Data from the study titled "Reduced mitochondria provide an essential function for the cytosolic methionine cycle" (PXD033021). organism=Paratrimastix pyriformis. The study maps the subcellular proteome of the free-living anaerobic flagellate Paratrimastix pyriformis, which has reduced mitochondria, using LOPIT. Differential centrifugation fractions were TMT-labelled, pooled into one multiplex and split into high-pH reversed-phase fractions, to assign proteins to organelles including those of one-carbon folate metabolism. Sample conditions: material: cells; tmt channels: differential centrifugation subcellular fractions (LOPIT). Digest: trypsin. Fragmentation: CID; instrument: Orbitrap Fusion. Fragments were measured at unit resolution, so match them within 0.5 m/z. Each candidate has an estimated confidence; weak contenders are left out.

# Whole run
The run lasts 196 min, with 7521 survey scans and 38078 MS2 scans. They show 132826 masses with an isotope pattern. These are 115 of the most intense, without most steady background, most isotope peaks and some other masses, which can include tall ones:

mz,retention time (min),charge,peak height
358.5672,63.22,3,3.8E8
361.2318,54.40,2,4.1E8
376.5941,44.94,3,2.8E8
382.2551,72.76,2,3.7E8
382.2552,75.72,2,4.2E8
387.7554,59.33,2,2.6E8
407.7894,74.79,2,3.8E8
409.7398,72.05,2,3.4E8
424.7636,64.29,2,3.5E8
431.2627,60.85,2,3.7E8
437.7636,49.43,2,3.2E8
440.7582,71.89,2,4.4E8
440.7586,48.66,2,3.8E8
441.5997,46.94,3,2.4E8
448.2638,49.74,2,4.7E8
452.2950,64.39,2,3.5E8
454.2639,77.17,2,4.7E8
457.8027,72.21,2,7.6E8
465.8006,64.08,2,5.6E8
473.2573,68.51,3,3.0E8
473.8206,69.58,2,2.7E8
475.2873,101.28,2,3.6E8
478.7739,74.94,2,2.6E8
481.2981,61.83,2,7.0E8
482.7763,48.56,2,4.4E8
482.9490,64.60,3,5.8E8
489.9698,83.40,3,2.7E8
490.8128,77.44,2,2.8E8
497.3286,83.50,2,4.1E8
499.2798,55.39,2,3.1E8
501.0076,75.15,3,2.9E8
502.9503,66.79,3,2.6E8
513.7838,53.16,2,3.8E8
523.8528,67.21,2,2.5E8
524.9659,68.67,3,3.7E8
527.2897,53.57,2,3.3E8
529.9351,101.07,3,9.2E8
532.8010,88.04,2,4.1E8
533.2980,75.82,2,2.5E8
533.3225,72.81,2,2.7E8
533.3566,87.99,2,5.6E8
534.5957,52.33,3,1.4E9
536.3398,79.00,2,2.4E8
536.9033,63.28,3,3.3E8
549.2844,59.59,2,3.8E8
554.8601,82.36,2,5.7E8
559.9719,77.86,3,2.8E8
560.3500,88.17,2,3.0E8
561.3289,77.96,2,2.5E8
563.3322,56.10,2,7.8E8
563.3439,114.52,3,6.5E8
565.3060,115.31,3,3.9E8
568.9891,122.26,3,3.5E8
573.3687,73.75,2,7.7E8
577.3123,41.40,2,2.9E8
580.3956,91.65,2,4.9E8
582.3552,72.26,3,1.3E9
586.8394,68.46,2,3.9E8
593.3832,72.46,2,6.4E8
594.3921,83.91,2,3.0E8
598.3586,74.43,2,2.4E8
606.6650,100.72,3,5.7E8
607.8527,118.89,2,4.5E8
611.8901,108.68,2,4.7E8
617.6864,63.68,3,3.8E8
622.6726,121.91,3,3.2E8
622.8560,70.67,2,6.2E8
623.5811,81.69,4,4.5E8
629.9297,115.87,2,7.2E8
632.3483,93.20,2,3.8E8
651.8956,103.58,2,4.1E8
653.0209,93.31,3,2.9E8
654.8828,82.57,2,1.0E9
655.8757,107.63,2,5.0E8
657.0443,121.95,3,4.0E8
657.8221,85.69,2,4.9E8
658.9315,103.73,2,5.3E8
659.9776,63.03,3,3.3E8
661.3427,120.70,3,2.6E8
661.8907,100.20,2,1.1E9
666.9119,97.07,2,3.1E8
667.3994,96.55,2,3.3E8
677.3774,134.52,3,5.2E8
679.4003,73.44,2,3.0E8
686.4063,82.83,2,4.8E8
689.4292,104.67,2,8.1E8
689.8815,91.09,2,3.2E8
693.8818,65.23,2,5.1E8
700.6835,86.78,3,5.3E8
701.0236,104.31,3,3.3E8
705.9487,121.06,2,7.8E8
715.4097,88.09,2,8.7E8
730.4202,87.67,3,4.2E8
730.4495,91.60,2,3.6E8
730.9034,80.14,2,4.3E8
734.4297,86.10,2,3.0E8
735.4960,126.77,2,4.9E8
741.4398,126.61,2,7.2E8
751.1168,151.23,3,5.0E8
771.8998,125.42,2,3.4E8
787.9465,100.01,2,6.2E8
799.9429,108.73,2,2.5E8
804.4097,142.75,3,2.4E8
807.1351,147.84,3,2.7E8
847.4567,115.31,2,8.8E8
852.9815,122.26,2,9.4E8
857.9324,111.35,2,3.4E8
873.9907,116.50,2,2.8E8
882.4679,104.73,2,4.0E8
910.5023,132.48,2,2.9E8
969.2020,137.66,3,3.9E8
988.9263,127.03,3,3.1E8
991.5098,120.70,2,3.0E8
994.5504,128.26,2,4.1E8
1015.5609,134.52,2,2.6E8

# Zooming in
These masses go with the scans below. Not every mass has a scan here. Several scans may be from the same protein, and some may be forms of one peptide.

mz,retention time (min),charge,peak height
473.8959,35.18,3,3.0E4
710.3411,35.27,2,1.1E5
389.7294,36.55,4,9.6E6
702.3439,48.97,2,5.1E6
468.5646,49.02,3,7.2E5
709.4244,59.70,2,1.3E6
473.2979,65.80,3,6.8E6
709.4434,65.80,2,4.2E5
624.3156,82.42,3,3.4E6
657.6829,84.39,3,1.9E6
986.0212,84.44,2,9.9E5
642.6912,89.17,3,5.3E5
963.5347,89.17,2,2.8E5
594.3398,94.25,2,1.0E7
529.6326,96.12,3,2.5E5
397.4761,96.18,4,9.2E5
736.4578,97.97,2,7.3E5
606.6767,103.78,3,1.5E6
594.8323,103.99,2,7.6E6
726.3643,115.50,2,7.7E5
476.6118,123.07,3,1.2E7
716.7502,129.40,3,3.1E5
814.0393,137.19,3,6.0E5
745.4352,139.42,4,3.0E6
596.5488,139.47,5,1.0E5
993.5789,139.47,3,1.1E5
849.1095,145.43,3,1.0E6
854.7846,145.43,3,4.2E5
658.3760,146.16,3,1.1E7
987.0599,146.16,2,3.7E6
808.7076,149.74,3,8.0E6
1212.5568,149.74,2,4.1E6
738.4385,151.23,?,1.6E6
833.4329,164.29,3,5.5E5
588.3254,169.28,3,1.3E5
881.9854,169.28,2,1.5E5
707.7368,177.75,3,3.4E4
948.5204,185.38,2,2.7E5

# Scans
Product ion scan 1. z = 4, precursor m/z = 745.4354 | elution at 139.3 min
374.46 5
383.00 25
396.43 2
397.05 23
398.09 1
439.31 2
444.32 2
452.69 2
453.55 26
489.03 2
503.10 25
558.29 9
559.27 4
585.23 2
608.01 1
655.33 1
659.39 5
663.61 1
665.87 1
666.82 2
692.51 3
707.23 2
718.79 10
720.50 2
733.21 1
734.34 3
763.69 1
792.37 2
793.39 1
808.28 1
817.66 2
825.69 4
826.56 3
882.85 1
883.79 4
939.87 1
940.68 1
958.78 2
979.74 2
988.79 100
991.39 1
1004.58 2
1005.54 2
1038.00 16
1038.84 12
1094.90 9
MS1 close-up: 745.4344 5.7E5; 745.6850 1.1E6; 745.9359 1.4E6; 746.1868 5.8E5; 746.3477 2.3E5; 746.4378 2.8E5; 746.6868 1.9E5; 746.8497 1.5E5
Likeliest peptide: [TMT6plex]-TLNPHIVPLDTIPAVISGTVRPWPR (0.98)
Assigned peaks:
y13^2	718.79
y15^2	825.69
y18^3	659.39
y19^2	1038.00
y24^3	883.79
b3	558.29
b5^2	397.05
b6^2	453.55
b7^2	503.10
b3 M+1	559.27

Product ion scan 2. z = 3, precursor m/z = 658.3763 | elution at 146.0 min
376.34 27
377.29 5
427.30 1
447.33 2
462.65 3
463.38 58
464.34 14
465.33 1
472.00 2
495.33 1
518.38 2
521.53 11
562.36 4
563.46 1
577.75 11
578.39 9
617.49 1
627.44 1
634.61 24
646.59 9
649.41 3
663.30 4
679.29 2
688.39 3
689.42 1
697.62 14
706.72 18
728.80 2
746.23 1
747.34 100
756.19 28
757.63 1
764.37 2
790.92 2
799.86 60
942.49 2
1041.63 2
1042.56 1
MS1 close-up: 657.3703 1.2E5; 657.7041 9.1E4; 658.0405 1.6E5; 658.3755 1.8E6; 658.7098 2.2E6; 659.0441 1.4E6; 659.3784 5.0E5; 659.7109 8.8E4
Likeliest peptide: [TMT6plex]-NPADWEVLLGSVSK[TMT6plex] (0.99)
Assigned peaks:
y1	376.34
y2	463.38
y3	562.36
y4	649.41
b6^2	472.00
b7^2	521.53
b8^2	577.75
b9^2	634.61
b11^2	706.72
b12^2	756.19
b13^2	799.86
y5-H2O	688.39
b11-H2O^2	697.62
b12-H2O^2	747.34
y1 M+1	377.29
y2 M+1	464.34
y3 M+1	563.46
y5-H2O M+1	689.42

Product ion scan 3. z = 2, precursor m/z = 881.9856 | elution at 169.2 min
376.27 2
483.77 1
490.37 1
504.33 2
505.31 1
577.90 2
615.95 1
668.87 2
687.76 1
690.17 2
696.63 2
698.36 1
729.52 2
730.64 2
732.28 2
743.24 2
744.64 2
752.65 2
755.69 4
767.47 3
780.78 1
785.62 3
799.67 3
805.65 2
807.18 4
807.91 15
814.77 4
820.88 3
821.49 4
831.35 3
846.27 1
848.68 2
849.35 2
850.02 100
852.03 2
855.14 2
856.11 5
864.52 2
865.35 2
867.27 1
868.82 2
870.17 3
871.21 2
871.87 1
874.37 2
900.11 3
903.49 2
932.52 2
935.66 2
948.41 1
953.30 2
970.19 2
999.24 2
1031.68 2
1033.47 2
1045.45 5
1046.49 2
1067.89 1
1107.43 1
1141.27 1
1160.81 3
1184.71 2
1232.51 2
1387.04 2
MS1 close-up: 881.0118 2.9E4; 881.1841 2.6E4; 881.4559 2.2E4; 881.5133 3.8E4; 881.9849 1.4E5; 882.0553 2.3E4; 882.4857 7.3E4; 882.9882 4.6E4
Likeliest peptide: [TMT6plex]-M[Oxidation]LLEVLWETVER (0.90)
Assigned peaks:
y8	1031.68
y9	1160.81

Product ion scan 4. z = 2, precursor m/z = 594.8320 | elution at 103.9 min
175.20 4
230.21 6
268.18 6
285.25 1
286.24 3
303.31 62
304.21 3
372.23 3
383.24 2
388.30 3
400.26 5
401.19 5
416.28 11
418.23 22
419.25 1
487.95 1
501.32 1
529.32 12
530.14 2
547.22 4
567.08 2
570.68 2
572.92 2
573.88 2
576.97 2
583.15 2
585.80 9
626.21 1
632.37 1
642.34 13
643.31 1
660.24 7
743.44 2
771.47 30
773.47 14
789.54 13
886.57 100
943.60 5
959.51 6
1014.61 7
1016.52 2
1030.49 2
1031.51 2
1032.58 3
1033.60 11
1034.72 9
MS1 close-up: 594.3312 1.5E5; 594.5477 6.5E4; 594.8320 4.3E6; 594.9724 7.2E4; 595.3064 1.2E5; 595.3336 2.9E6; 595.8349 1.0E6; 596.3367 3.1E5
Likeliest peptide: [TMT6plex]-WLLEN[Deamidated]GAR (0.99)
Assigned peaks:
y1	175.20
y3	303.31
y4	418.23
y5	547.22
y6	660.24
y7	773.47
b1	416.28
b2	529.32
b4	771.47
b5	886.57
b6	943.60
b7	1014.61
y3-NH3	286.24
y4-H2O	400.26
a1	388.30
a4	743.44
y6-H2O or b3	642.34
precursor-H2O^2	585.80
y4 M+1	419.25
b2 M+1	530.14

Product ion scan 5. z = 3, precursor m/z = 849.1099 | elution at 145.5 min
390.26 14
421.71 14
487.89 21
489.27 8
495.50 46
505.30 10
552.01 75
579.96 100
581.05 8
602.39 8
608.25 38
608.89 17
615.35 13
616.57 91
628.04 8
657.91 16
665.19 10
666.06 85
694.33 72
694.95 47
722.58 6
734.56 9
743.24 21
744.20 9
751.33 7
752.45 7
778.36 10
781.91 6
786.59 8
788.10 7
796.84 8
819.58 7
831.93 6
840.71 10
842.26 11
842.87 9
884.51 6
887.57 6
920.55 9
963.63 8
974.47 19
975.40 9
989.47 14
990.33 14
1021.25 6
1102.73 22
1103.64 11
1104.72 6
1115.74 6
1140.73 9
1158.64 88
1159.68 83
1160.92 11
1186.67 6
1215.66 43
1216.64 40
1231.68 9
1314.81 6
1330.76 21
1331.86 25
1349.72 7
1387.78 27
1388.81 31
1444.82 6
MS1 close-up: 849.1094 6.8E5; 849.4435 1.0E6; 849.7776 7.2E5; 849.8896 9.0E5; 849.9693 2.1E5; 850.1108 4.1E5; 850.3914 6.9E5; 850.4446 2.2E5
Likeliest peptide: [TMT6plex]-DNGVQVFIEVGPSPVLC[Carbamidomethyl]GMAAR (0.99)
Assigned peaks:
y5	505.30
y6	665.19
y7	778.36
y9	974.47
y9^2	487.89
y11	1158.64
y11^2	579.96
y12	1215.66
y12^2	608.25
y13	1314.81
y13^2	657.91
y14^2	722.58
b4	615.35
b7	989.47
b7^2	495.50
b8	1102.73
b8^2	552.01
b9	1231.68
b9^2	616.57
b10	1330.76
b10^2	666.06
b11	1387.78
b11^2	694.33
b13^2	786.59
b15^2	884.51
b17^2	1021.25
b12^2 or b5	743.24
y9 M+1	975.40
b8 M+1	1103.64
y12 M+1	1216.64

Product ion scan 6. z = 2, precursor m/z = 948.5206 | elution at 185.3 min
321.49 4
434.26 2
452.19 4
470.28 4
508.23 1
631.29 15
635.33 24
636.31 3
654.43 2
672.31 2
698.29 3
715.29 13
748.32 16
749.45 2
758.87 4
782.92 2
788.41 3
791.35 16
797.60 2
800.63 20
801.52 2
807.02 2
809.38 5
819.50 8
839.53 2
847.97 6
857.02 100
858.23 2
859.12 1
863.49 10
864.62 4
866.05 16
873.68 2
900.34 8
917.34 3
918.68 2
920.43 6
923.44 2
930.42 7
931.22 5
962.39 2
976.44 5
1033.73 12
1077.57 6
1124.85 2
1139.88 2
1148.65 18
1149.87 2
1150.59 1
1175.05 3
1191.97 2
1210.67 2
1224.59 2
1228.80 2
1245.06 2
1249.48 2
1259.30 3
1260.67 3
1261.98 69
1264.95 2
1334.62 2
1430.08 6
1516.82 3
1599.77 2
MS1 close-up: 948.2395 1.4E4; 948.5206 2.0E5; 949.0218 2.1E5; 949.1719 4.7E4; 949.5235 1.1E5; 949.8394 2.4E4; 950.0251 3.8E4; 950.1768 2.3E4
Likeliest peptide: [TMT6plex]-LNNTFTLDLPASTLF (0.99)
Assigned peaks:
y6	635.33
y7	748.32
y8	863.49
y9	976.44
y10	1077.57
y11	1224.59
b5	819.50
b6	920.43
b7	1033.73
b8	1148.65
b9	1261.98
b12	1516.82
a5	791.35
y6 M+1	636.31
y7 M+1	749.45
y8 M+1	864.62

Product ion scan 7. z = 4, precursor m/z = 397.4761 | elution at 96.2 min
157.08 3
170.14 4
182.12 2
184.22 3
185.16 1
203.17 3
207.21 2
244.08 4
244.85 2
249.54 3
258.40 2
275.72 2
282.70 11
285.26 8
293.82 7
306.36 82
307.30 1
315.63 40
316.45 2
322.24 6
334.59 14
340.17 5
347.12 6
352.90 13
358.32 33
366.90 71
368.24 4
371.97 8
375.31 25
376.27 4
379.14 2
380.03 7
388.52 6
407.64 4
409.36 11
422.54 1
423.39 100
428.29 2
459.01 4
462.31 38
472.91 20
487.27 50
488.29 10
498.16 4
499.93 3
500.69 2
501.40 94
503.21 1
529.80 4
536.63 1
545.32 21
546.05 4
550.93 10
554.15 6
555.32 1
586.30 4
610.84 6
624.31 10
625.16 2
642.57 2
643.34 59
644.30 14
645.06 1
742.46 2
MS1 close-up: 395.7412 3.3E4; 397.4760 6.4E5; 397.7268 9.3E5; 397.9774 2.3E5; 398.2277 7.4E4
Likeliest peptide: [TMT6plex]-HMPHLVGVFHLA (0.99)
Assigned peaks:
y2	203.17
y3	340.17
y4	487.27
y5	586.30
y6	643.34
y7^2	371.97
y10^2	545.32
y11^2	610.84
b2	498.16
b4^2	366.90
b5^2	423.39
b6^2	472.91
b6^3	315.63
b7^2	501.40
b7^3	334.59
b8^2	550.93
b9^2	624.31
b10^3	462.31
y4 M+1	488.29
y6 M+1	644.30

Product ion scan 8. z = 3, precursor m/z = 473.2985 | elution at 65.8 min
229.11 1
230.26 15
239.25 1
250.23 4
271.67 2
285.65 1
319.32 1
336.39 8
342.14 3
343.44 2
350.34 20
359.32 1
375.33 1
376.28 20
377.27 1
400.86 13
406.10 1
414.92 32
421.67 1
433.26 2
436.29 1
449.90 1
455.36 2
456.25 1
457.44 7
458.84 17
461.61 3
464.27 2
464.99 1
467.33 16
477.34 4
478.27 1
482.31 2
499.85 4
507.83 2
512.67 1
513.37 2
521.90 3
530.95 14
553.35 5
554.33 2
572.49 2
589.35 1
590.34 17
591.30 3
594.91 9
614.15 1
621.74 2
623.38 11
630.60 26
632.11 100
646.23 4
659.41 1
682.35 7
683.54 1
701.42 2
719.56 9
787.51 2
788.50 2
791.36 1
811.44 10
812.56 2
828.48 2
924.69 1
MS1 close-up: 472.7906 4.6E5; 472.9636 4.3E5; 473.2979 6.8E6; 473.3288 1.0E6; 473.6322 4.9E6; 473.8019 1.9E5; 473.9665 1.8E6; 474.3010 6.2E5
Likeliest peptide: [TMT6plex]-LRAEELTK[TMT6plex] (0.99)
Assigned peaks:
y1	376.28
y2	477.34
y3	590.34
y4	719.56
b2^2	250.23
b4^2	350.34
b5^2	414.92
b7^2	521.90
y4-H2O	701.42
b2-NH3	482.31
b3-NH3	553.35
b5-NH3	811.44
precursor-H2O^3	467.33
y1 M+1	377.27
y2 M+1	478.27
b3-NH3 M+1	554.33
y3 M+1	591.30
b5-NH3 M+1	812.56

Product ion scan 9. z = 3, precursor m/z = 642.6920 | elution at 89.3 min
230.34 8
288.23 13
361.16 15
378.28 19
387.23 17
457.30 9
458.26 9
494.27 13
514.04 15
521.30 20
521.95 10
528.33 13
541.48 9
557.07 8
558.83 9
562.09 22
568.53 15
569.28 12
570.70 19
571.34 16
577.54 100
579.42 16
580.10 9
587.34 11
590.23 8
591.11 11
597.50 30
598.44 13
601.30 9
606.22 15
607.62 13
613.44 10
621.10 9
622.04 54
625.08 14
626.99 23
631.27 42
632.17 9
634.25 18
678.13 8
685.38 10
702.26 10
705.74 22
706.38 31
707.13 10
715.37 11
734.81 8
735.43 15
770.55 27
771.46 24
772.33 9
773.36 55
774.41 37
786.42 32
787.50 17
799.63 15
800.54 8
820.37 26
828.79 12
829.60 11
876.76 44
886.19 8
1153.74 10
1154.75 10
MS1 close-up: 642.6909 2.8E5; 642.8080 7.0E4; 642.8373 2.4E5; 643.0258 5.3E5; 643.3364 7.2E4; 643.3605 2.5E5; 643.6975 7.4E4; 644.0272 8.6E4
Likeliest peptide: [TMT6plex]-SNGLTAPNGVAQEAVIR (0.99)
Assigned peaks:
y2	288.23
y3	387.23
y4	458.26
y5	587.34
y6	715.37
y7	786.42
y11	1153.74
y11^2	577.54
b4	601.30
b5	702.26
b6	773.36
b9^2	521.30
b10^2	570.70
b11^2	606.22
b13^2	734.81
b14^2	770.55
b16^2	876.76
b5-NH3	685.38
b11-H2O^2	597.50
y7 M+1	787.50

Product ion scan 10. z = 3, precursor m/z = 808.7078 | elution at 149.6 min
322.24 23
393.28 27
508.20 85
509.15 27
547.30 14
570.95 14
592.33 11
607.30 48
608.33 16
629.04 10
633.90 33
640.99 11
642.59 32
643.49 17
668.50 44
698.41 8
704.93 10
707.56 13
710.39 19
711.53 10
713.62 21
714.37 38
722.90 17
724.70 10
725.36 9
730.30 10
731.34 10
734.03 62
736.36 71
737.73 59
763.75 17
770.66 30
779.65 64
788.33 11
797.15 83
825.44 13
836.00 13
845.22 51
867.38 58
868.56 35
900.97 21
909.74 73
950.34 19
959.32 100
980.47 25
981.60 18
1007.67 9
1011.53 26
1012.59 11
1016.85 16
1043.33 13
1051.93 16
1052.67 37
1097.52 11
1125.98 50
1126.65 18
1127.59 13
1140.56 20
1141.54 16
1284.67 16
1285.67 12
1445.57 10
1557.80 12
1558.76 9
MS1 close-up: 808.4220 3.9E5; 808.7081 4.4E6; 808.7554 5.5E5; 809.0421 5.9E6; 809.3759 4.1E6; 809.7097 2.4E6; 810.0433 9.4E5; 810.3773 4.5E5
Likeliest peptide: [TMT6plex]-FGLYDGEDGTC[Carbamidomethyl]LMEVDAFR (0.99)
Assigned peaks:
y2	322.24
y3	393.28
y4	508.20
y5	607.30
y6	736.36
y7	867.38
y8	980.47
y9	1140.56
y9^2	570.95
y12^2	707.56
b3	547.30
b4	710.39
b5	825.44
b7	1011.53
b8	1126.65
b9^2	592.33
b10	1284.67
b10^2	642.59
b11^2	722.90
b12	1557.80
b12^2	779.65
b13^2	845.22
b14^2	909.74
b15^2	959.32
b16^2	1016.85
b17^2	1051.93
b18^2	1125.98
y11-H2O^2	640.99
y12-H2O^2	698.41
b10-H2O^2	633.90
b13-H2O^2	836.00
b16-H2O^2	1007.67
y4 M+1	509.15
y5 M+1	608.33
b4 M+1	711.53
y7 M+1	868.56
y8 M+1	981.60
b7 M+1	1012.59
b8 M+1	1127.59
y9 M+1	1141.54
b10 M+1	1285.67
b12 M+1	1558.76

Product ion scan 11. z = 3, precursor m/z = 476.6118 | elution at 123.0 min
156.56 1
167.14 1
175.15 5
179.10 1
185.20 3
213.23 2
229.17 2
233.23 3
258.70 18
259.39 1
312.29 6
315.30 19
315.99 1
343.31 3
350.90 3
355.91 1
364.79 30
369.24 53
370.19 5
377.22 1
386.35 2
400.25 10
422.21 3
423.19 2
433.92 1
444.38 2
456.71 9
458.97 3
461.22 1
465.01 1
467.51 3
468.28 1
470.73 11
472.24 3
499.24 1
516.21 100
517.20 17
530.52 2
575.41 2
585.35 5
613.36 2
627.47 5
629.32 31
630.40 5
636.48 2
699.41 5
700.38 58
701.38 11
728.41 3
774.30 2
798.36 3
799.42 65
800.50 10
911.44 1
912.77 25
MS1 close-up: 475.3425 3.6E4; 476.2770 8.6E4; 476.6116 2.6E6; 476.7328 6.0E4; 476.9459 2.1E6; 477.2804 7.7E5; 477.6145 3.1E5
Likeliest peptide: [TMT6plex]-LELDVLFGHR (0.99)
Assigned peaks:
y1	175.15
y2	312.29
y3	369.24
y3^2	185.20
y4	516.21
y4^2	258.70
y5	629.32
y6	728.41
y6^2	364.79
y7^2	422.21
b1	343.31
b2	472.24
b3	585.35
b4	700.38
b5	799.42
b5^2	400.25
b6^2	456.71
b9^2	627.47
y5^2 or a1	315.30
precursor-H2O^3	470.73
y3 M+1	370.19
y4 M+1	517.20
y5 M+1	630.40
b4 M+1	701.38
b5 M+1	800.50

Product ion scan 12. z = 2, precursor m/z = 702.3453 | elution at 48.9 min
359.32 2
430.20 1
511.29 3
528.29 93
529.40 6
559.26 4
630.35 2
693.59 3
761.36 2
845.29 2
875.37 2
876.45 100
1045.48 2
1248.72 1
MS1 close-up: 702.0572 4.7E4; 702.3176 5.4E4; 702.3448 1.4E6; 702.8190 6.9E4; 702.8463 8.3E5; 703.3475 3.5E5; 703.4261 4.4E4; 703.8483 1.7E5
Likeliest peptide: [TMT6plex]-EAEAMDPQQR (0.99)
Assigned peaks:
y4	528.29
y9	1045.48
b2	430.20
b3	559.26
b4	630.35
b5	761.36
b6	876.45
y4-NH3	511.29
precursor-H2O^2	693.59
y4 M+1	529.40

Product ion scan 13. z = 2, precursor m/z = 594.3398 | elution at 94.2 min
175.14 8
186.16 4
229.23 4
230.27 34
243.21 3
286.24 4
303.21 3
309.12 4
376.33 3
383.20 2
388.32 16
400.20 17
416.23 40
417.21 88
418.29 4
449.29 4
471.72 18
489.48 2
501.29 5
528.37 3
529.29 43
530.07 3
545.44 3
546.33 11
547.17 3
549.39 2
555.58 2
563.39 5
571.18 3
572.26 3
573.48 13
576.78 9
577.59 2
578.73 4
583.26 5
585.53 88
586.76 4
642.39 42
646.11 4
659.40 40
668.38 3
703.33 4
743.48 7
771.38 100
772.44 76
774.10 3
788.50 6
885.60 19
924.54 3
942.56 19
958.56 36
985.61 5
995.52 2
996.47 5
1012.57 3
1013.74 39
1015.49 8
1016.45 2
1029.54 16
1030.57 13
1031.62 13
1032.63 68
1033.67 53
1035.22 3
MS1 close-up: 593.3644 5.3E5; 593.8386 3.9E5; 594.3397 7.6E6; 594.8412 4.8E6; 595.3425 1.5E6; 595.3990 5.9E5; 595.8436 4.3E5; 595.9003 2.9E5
Compared with scan 4, this peptide measures about 0.98 Da lighter. Shared peaks include that scan's b1, b2, b4, y1 and y3.
Likeliest peptide: [TMT6plex]-WLLENGAR (0.99)
Assigned peaks:
y1	175.14
y3	303.21
y4	417.21
y5	546.33
y6	659.40
y7	772.44
b1	416.23
b2	529.29
b3	642.39
b4	771.38
b5	885.60
b6	942.56
y2-NH3	229.23
y3-NH3	286.24
y4-NH3	400.20
b6-H2O	924.54
b7-H2O	995.52
b7-NH3	996.47
a1	388.32
a2	501.29
a4	743.48
a7	985.61
precursor-H2O^2	585.53
y4 M+1	418.29
y5 M+1	547.17

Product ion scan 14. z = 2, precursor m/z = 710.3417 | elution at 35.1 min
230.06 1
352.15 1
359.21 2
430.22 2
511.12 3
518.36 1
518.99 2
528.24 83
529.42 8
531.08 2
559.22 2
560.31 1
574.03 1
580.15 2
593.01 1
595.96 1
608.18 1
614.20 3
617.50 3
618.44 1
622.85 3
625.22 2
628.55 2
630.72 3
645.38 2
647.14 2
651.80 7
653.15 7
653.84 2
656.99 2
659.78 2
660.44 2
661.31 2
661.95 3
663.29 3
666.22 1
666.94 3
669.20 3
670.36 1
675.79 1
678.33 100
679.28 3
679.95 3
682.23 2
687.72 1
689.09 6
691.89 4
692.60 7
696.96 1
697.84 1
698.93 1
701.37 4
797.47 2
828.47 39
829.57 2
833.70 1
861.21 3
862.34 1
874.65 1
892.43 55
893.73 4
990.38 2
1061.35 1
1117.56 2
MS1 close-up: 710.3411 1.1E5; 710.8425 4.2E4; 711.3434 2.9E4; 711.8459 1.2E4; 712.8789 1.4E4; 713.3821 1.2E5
Compared with scan 12, this peptide measures about 15.99 Da heavier. Recurring here: that scan's b2, b3 and y4. Moved by the same mass: scan 12's b6 to 892.43.
Likeliest peptide: [TMT6plex]-EAEAM[Oxidation]DPQQR (0.98)
Assigned peaks:
y4	528.24
b2	430.22
b3	559.22
b6	892.43
b8	1117.56
y4-NH3	511.12
precursor-H2O^2	701.37
y4 M+1	529.42
b3 M+1	560.31

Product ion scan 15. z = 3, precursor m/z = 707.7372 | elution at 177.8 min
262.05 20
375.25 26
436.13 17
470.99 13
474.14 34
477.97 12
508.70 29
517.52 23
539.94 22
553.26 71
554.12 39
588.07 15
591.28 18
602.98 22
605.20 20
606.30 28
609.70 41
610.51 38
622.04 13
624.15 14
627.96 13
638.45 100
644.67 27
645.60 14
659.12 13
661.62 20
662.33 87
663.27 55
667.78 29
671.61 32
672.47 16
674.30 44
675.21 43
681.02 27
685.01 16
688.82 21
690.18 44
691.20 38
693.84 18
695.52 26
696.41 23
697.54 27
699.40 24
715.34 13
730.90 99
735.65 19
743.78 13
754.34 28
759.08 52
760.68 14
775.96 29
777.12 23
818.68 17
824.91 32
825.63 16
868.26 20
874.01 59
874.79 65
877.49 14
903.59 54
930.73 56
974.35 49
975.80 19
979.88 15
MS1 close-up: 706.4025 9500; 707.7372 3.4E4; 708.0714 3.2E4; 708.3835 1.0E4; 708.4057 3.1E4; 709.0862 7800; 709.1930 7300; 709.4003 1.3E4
Likeliest peptide: [TMT6plex]-EGTFLVTGALGALGMVISR (0.99)
Assigned peaks:
y2	262.05
y3	375.25
y4	474.14
y5	605.20
y6	662.33
y9	903.59
y10^2	508.70
b9^2	553.26
b10^2	609.70
b11^2	638.45
b12^2	674.30
b13^2	730.90
b14^2	759.08
b15^2	824.91
b16^2	874.01
b17^2	930.73
b18^2	974.35

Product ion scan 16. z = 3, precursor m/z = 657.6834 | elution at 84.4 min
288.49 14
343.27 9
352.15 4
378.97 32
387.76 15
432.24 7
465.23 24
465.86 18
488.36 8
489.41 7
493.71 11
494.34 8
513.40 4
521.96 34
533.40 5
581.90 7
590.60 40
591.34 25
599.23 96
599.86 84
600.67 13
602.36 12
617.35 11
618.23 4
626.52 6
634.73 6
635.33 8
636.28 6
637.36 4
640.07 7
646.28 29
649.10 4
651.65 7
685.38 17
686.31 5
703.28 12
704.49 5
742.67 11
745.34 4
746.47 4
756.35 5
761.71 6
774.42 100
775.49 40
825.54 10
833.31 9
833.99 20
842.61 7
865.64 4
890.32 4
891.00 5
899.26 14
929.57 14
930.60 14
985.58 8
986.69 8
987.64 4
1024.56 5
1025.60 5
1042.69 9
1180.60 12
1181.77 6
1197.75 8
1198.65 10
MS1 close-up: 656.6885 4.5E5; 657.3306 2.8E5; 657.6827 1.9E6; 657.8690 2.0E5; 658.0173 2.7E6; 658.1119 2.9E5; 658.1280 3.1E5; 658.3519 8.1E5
Likeliest peptide: [TMT6plex]-SN[Deamidated]GITAPNGPSQETVIR (0.98)
Assigned peaks:
y4	488.36
y5	617.35
y6	745.34
y8	929.57
y8^2	465.23
y9	986.69
y11	1197.75
y11^2	599.23
b2	432.24
b4	602.36
b5	703.28
b6	774.42
b6^2	387.76
b8	985.58
b9	1042.69
b9^2	521.96
b13^2	742.67
b15^2	842.61
b16^2	899.26
y11-NH3	1180.60
b6-H2O	756.35
b9-H2O	1024.56
y9^2 or b8^2	493.71
y13^2 or b5-H2O	685.38
y5 M+1	618.23
b6 M+1	775.49
y9 M+1	987.64
y11-NH3 M+1	1181.77

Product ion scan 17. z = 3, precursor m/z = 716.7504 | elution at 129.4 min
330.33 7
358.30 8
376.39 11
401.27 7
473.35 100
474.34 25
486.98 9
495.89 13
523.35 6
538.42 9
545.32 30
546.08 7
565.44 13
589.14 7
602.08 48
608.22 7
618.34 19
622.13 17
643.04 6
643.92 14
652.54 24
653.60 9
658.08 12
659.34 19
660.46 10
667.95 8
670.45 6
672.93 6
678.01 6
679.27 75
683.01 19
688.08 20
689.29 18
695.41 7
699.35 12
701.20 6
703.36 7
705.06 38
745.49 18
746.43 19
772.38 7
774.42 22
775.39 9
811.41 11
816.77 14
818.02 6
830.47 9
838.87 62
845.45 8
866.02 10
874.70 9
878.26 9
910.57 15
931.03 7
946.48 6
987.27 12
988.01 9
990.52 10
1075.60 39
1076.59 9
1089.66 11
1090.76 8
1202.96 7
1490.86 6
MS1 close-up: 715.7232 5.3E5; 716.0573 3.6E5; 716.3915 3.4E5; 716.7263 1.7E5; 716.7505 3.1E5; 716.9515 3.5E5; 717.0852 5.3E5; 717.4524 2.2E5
Likeliest peptide: [TMT6plex]-ATVSTSTLVITADWPK[TMT6plex] (0.99)
Assigned peaks:
y1	376.39
y2	473.35
y3	659.34
y3^2	330.33
y4	774.42
y5	845.45
y6	946.48
b8	990.52
b8^2	495.89
b9	1089.66
b9^2	545.32
b10^2	602.08
b11^2	652.54
b12^2	688.08
b13^2	745.49
b14^2	838.87
y1-H2O	358.30
y10-H2O^2	678.01
b8-H2O^2	486.98
b12-H2O^2	679.27
y2 M+1	474.34
y3 M+1	660.46
y4 M+1	775.39
b9 M+1	1090.76

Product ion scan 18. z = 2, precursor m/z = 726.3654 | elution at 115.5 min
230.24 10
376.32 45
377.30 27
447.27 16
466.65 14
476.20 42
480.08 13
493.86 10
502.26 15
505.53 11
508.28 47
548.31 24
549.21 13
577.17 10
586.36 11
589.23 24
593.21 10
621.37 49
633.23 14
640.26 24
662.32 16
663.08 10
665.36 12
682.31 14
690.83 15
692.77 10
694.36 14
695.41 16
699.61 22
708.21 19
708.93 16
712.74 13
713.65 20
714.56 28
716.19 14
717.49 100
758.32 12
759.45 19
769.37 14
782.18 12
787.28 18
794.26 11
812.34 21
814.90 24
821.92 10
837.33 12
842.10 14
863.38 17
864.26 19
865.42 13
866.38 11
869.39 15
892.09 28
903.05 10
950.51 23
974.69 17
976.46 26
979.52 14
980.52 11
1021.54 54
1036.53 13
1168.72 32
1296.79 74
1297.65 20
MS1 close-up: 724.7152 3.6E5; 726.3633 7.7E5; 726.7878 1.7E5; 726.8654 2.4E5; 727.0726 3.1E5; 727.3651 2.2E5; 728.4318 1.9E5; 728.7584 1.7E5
Likeliest peptide: [TMT6plex]-MDLPTYAFQH (0.99)
Assigned peaks:
y4	502.26
y5	665.36
y7	863.38
y8	976.46
b2	476.20
b3	589.23
b5	787.28
b6	950.51
b7	1021.54
b8	1168.72
b9	1296.79
b5-H2O	769.37
precursor-H2O^2	717.49
b9 M+1	1297.65

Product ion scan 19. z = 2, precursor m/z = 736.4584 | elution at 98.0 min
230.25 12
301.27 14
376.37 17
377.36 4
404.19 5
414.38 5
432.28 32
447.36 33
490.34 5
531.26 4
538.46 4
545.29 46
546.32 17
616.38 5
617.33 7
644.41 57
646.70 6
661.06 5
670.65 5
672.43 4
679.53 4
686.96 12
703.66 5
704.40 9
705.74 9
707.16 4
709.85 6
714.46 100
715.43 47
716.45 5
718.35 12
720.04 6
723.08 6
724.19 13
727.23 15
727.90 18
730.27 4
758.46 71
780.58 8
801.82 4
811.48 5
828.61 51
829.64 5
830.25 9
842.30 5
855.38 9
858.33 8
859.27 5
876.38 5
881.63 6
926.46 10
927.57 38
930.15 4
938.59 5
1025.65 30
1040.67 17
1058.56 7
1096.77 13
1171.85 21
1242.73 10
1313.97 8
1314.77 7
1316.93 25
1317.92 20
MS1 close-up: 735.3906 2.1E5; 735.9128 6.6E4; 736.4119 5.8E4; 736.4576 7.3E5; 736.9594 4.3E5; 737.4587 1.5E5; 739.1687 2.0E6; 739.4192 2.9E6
Likeliest peptide: [TMT6plex]-AMLVNPAVAK[TMT6plex] (0.99)
Assigned peaks:
y1	376.37
y2	447.36
y4	617.33
y5	714.46
y6	828.61
y7	927.57
y8	1040.67
y9	1171.85
b1	301.27
b2	432.28
b3	545.29
b4	644.41
b5	758.46
b6	855.38
b7	926.46
b8	1025.65
b9	1096.77
y6-NH3	811.48
b2-H2O	414.38
a2	404.19
a4	616.38
precursor-H2O^2	727.23
y1 M+1	377.36
y5 M+1	715.43
y6 M+1	829.64

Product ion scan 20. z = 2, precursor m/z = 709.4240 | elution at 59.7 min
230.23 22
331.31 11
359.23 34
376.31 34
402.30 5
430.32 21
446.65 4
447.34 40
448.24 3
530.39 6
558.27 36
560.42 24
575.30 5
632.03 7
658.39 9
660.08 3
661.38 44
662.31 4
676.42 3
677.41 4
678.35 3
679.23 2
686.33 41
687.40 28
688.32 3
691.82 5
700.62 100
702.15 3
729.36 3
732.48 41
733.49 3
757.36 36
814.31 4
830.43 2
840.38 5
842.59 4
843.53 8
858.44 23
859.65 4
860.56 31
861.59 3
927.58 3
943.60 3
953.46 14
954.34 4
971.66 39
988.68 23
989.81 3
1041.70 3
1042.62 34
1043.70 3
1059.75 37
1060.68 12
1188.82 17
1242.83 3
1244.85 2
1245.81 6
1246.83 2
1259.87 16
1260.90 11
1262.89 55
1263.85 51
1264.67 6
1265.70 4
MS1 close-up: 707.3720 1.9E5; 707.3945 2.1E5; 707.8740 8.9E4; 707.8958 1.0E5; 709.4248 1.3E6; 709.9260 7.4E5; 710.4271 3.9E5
Likeliest peptide: [TMT6plex]-EAQQATLAK[TMT6plex] (0.99)
Assigned peaks:
y1	376.31
y2	447.34
y3	560.42
y4	661.38
y5	732.48
y6	860.56
y7	988.68
y8	1059.75
b1	359.23
b3	558.27
b4	686.33
b5	757.36
b6	858.44
b7	971.66
b8	1042.62
y6-H2O	842.59
y6-NH3	843.53
y8-H2O	1041.70
b6-H2O	840.38
b7-H2O	953.46
a2	402.30
a4	658.39
a6	830.43
a7	943.60
a1 or y4^2	331.31
b2 or y2-NH3	430.32
precursor-H2O^2	700.62
y2 M+1	448.24
y4 M+1	662.31
y5 M+1	733.49
y6 M+1	861.59
b7-H2O M+1	954.34
y7 M+1	989.81
b8 M+1	1043.70
y8 M+1	1060.68

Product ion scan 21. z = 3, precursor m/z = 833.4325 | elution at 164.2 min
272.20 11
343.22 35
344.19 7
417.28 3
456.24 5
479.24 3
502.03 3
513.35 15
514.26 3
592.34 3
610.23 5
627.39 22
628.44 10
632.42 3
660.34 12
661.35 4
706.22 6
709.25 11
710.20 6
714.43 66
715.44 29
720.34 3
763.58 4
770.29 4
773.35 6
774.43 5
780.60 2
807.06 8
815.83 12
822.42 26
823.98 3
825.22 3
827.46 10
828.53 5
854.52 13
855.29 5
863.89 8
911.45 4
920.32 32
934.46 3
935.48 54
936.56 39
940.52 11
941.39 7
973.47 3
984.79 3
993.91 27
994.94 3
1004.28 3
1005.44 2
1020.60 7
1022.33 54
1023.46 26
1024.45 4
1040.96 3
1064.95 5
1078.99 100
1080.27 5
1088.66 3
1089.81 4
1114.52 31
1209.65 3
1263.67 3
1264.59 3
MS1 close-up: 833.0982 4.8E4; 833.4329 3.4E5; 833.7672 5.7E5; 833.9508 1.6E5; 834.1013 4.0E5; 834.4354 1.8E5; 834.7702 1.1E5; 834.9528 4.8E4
Likeliest peptide: [TMT6plex]-SAGM[Oxidation]LESVDQFDSLLFGIAPR (0.90)
Assigned peaks:
y2	272.20
y3	343.22
y4	456.24
y5	513.35
y6	660.34
y10	1088.66
b4	592.34
b8	1020.60
b10	1263.67
b10^2	632.42
b12^2	763.58
b13^2	807.06
b15^2	920.32
b16^2	993.91
b17^2	1022.33
b18^2	1078.99
b19^2	1114.52
y15-H2O^2	823.98
b14-H2O^2	854.52
a3	417.28
precursor-H2O^3	827.46
y5 M+1	514.26
y6 M+1	661.35

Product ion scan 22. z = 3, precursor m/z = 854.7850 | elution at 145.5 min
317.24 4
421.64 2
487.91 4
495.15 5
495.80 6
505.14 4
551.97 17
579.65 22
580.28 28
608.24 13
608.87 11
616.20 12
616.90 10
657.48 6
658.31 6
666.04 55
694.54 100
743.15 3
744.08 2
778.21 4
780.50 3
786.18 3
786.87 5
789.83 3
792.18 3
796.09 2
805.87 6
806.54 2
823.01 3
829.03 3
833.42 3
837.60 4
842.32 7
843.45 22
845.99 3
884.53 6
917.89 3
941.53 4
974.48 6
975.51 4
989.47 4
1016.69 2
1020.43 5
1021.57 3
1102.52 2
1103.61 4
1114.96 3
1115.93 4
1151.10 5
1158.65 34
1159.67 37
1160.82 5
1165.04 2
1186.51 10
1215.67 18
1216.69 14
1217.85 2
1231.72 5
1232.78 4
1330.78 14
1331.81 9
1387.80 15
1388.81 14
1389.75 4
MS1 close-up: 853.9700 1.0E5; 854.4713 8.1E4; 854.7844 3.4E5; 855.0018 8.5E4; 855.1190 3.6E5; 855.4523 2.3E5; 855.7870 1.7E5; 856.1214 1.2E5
Likeliest peptide: [TMT6plex]-DN[Deamidated]GVQVFIEVGPSPVLC[Carbamidomethyl]GM[Oxidation]AAR (0.50); else [TMT6plex]-DNGVQVFIEVGPSPVLC[Carbamidomethyl]GM[Oxidation]AAR selected as M+1 (0.20)
The 1 Da shift has two readings: isotope or deamidation.
Assigned peaks (best match):
y12	1231.72
y13	1330.78
y13^2	666.04
b6	843.45
b8	1103.61
b11^2	694.54
b16^2	941.53
b20^2	1158.65
b9-NH3	1215.67
b4 or y12^2	616.20
b9-NH3 M+1	1216.69

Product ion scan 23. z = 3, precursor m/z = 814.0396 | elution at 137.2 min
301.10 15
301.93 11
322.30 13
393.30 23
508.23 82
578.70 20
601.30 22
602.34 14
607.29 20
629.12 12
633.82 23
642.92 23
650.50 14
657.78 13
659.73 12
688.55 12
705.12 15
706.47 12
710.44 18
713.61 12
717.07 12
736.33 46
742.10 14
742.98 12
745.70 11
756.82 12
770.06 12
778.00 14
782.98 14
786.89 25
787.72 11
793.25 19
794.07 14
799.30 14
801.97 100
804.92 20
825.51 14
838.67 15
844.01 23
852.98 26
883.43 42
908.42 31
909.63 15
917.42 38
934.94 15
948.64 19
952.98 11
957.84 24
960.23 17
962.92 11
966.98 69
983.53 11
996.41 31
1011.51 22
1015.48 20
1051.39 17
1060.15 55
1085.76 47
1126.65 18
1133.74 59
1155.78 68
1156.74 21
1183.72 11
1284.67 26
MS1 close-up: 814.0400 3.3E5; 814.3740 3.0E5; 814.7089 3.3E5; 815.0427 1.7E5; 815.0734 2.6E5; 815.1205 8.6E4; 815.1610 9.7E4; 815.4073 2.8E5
Against scan 10, this peptide measures about 16.00 Da heavier. The peaks in common include that scan's b8, b10, b10^2, y2, y3, y4, y5 and y6. Shifted by that mass, divided by the ion's charge: scan 10's b13^2 to 852.98, b14^2 to 917.42, b15^2 to 966.98, b17^2 to 1060.15, b18^2 to 1133.74.
Likeliest peptide: [TMT6plex]-FGLYDGEDGTC[Carbamidomethyl]LM[Oxidation]EVDAFR (0.99)
Assigned peaks:
y2	322.30
y3	393.30
y4	508.23
y5	607.29
y6	736.33
y7	883.43
y8	996.41
y9^2	578.70
y11^2	657.78
b4	710.44
b5	825.51
b7	1011.51
b8	1126.65
b10	1284.67
b10^2	642.92
b13^2	852.98
b14^2	917.42
b15^2	966.98
b17^2	1060.15
b18^2	1133.74
y12-H2O^2	706.47
b10-H2O^2	633.82
b13-H2O^2	844.01
b14-H2O^2	908.42
b16-H2O^2	1015.48
a7	983.53

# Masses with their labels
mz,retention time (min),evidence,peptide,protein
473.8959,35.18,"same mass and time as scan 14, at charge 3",[TMT6plex]-EAEAM[Oxidation]DPQQR,Narbonolide/10-deoxymethynolide synthase PikA1 (A0ABQ8U9J5)
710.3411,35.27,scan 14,[TMT6plex]-EAEAM[Oxidation]DPQQR,Narbonolide/10-deoxymethynolide synthase PikA1 (A0ABQ8U9J5)
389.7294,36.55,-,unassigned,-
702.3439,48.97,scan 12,[TMT6plex]-EAEAMDPQQR,Narbonolide/10-deoxymethynolide synthase PikA1 (A0ABQ8U9J5)
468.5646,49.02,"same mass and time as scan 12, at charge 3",[TMT6plex]-EAEAMDPQQR,Narbonolide/10-deoxymethynolide synthase PikA1 (A0ABQ8U9J5)
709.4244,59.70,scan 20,[TMT6plex]-EAQQATLAK[TMT6plex],Narbonolide/10-deoxymethynolide synthase PikA1 (A0ABQ8U9J5)
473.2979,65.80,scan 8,[TMT6plex]-LRAEELTK[TMT6plex],Narbonolide/10-deoxymethynolide synthase PikA1 (A0ABQ8U9J5)
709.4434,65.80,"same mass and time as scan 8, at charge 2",[TMT6plex]-LRAEELTK[TMT6plex],Narbonolide/10-deoxymethynolide synthase PikA1 (A0ABQ8U9J5)
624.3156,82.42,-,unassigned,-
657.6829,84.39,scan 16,[TMT6plex]-SN[Deamidated]GITAPNGPSQETVIR,Narbonolide/10-deoxymethynolide synthase PikA1 (A0ABQ8U9J5)
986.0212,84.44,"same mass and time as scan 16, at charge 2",[TMT6plex]-SN[Deamidated]GITAPNGPSQETVIR,Narbonolide/10-deoxymethynolide synthase PikA1 (A0ABQ8U9J5)
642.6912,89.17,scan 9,[TMT6plex]-SNGLTAPNGVAQEAVIR,Narbonolide/10-deoxymethynolide synthase PikA1 (A0ABQ8U9J5)
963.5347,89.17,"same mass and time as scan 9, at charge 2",[TMT6plex]-SNGLTAPNGVAQEAVIR,Narbonolide/10-deoxymethynolide synthase PikA1 (A0ABQ8U9J5)
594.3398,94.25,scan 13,[TMT6plex]-WLLENGAR,Narbonolide/10-deoxymethynolide synthase PikA1 (A0ABQ8U9J5)
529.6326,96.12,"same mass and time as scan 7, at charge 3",[TMT6plex]-HMPHLVGVFHLA,Narbonolide/10-deoxymethynolide synthase PikA1 (A0ABQ8U9J5)
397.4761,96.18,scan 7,[TMT6plex]-HMPHLVGVFHLA,Narbonolide/10-deoxymethynolide synthase PikA1 (A0ABQ8U9J5)
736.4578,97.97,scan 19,[TMT6plex]-AMLVNPAVAK[TMT6plex],Narbonolide/10-deoxymethynolide synthase PikA1 (A0ABQ8U9J5)
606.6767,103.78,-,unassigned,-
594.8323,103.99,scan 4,[TMT6plex]-WLLEN[Deamidated]GAR,Narbonolide/10-deoxymethynolide synthase PikA1 (A0ABQ8U9J5)
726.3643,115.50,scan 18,[TMT6plex]-MDLPTYAFQH,Narbonolide/10-deoxymethynolide synthase PikA1 (A0ABQ8U9J5)
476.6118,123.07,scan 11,[TMT6plex]-LELDVLFGHR,Narbonolide/10-deoxymethynolide synthase PikA1 (A0ABQ8U9J5)
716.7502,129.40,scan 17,[TMT6plex]-ATVSTSTLVITADWPK[TMT6plex],Narbonolide/10-deoxymethynolide synthase PikA1 (A0ABQ8U9J5)
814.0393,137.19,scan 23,[TMT6plex]-FGLYDGEDGTC[Carbamidomethyl]LM[Oxidation]EVDAFR,Narbonolide/10-deoxymethynolide synthase PikA1 (A0ABQ8U9J5)
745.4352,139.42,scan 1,[TMT6plex]-TLNPHIVPLDTIPAVISGTVRPWPR,Narbonolide/10-deoxymethynolide synthase PikA1 (A0ABQ8U9J5)
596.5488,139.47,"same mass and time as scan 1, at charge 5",[TMT6plex]-TLNPHIVPLDTIPAVISGTVRPWPR,Narbonolide/10-deoxymethynolide synthase PikA1 (A0ABQ8U9J5)
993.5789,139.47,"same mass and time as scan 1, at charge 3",[TMT6plex]-TLNPHIVPLDTIPAVISGTVRPWPR,Narbonolide/10-deoxymethynolide synthase PikA1 (A0ABQ8U9J5)
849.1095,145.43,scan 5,[TMT6plex]-DNGVQVFIEVGPSPVLC[Carbamidomethyl]GMAAR,Narbonolide/10-deoxymethynolide synthase PikA1 (A0ABQ8U9J5)
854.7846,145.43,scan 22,[TMT6plex]-DN[Deamidated]GVQVFIEVGPSPVLC[Carbamidomethyl]GM[Oxidation]AAR (only a guess),"Narbonolide/10-deoxymethynolide synthase PikA1 (A0ABQ8U9J5), if the peptide is right"
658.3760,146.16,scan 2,[TMT6plex]-NPADWEVLLGSVSK[TMT6plex],Narbonolide/10-deoxymethynolide synthase PikA1 (A0ABQ8U9J5)
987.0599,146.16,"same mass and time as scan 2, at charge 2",[TMT6plex]-NPADWEVLLGSVSK[TMT6plex],Narbonolide/10-deoxymethynolide synthase PikA1 (A0ABQ8U9J5)
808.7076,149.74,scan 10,[TMT6plex]-FGLYDGEDGTC[Carbamidomethyl]LMEVDAFR,Narbonolide/10-deoxymethynolide synthase PikA1 (A0ABQ8U9J5)
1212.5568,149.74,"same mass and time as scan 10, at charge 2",[TMT6plex]-FGLYDGEDGTC[Carbamidomethyl]LMEVDAFR,Narbonolide/10-deoxymethynolide synthase PikA1 (A0ABQ8U9J5)
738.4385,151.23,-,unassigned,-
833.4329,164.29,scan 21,[TMT6plex]-SAGM[Oxidation]LESVDQFDSLLFGIAPR,Narbonolide/10-deoxymethynolide synthase PikA1 (A0ABQ8U9J5)
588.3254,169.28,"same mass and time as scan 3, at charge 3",[TMT6plex]-M[Oxidation]LLEVLWETVER,Narbonolide/10-deoxymethynolide synthase PikA1 (A0ABQ8U9J5)
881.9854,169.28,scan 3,[TMT6plex]-M[Oxidation]LLEVLWETVER,Narbonolide/10-deoxymethynolide synthase PikA1 (A0ABQ8U9J5)
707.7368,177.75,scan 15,[TMT6plex]-EGTFLVTGALGALGMVISR,Narbonolide/10-deoxymethynolide synthase PikA1 (A0ABQ8U9J5)
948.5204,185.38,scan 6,[TMT6plex]-LNNTFTLDLPASTLF,Narbonolide/10-deoxymethynolide synthase PikA1 (A0ABQ8U9J5)

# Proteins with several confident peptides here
- Scans 1, 2, 3, 4, 5, 6, 7, 8, 9, 10, 11, 12, 13, 14, 15, 16, 17, 18, 19, 20, 21 and 23: 19 peptides of Narbonolide/10-deoxymethynolide synthase PikA1 (PAPYR_8948, A0ABQ8U9J5). These scans cover residues 11926-11942, 12030-12054, 12473-12494, 12536-12545, 12550-12559, 12703-12712, 12853-12871, 13125-13132, 13144-13170, 13182-13190, 13226-13237, 13367-13382, 13496-13510, 13709-13751, 13921-13937 and 14510-14523 of its 17079 residues. Scan 22 may belong here too.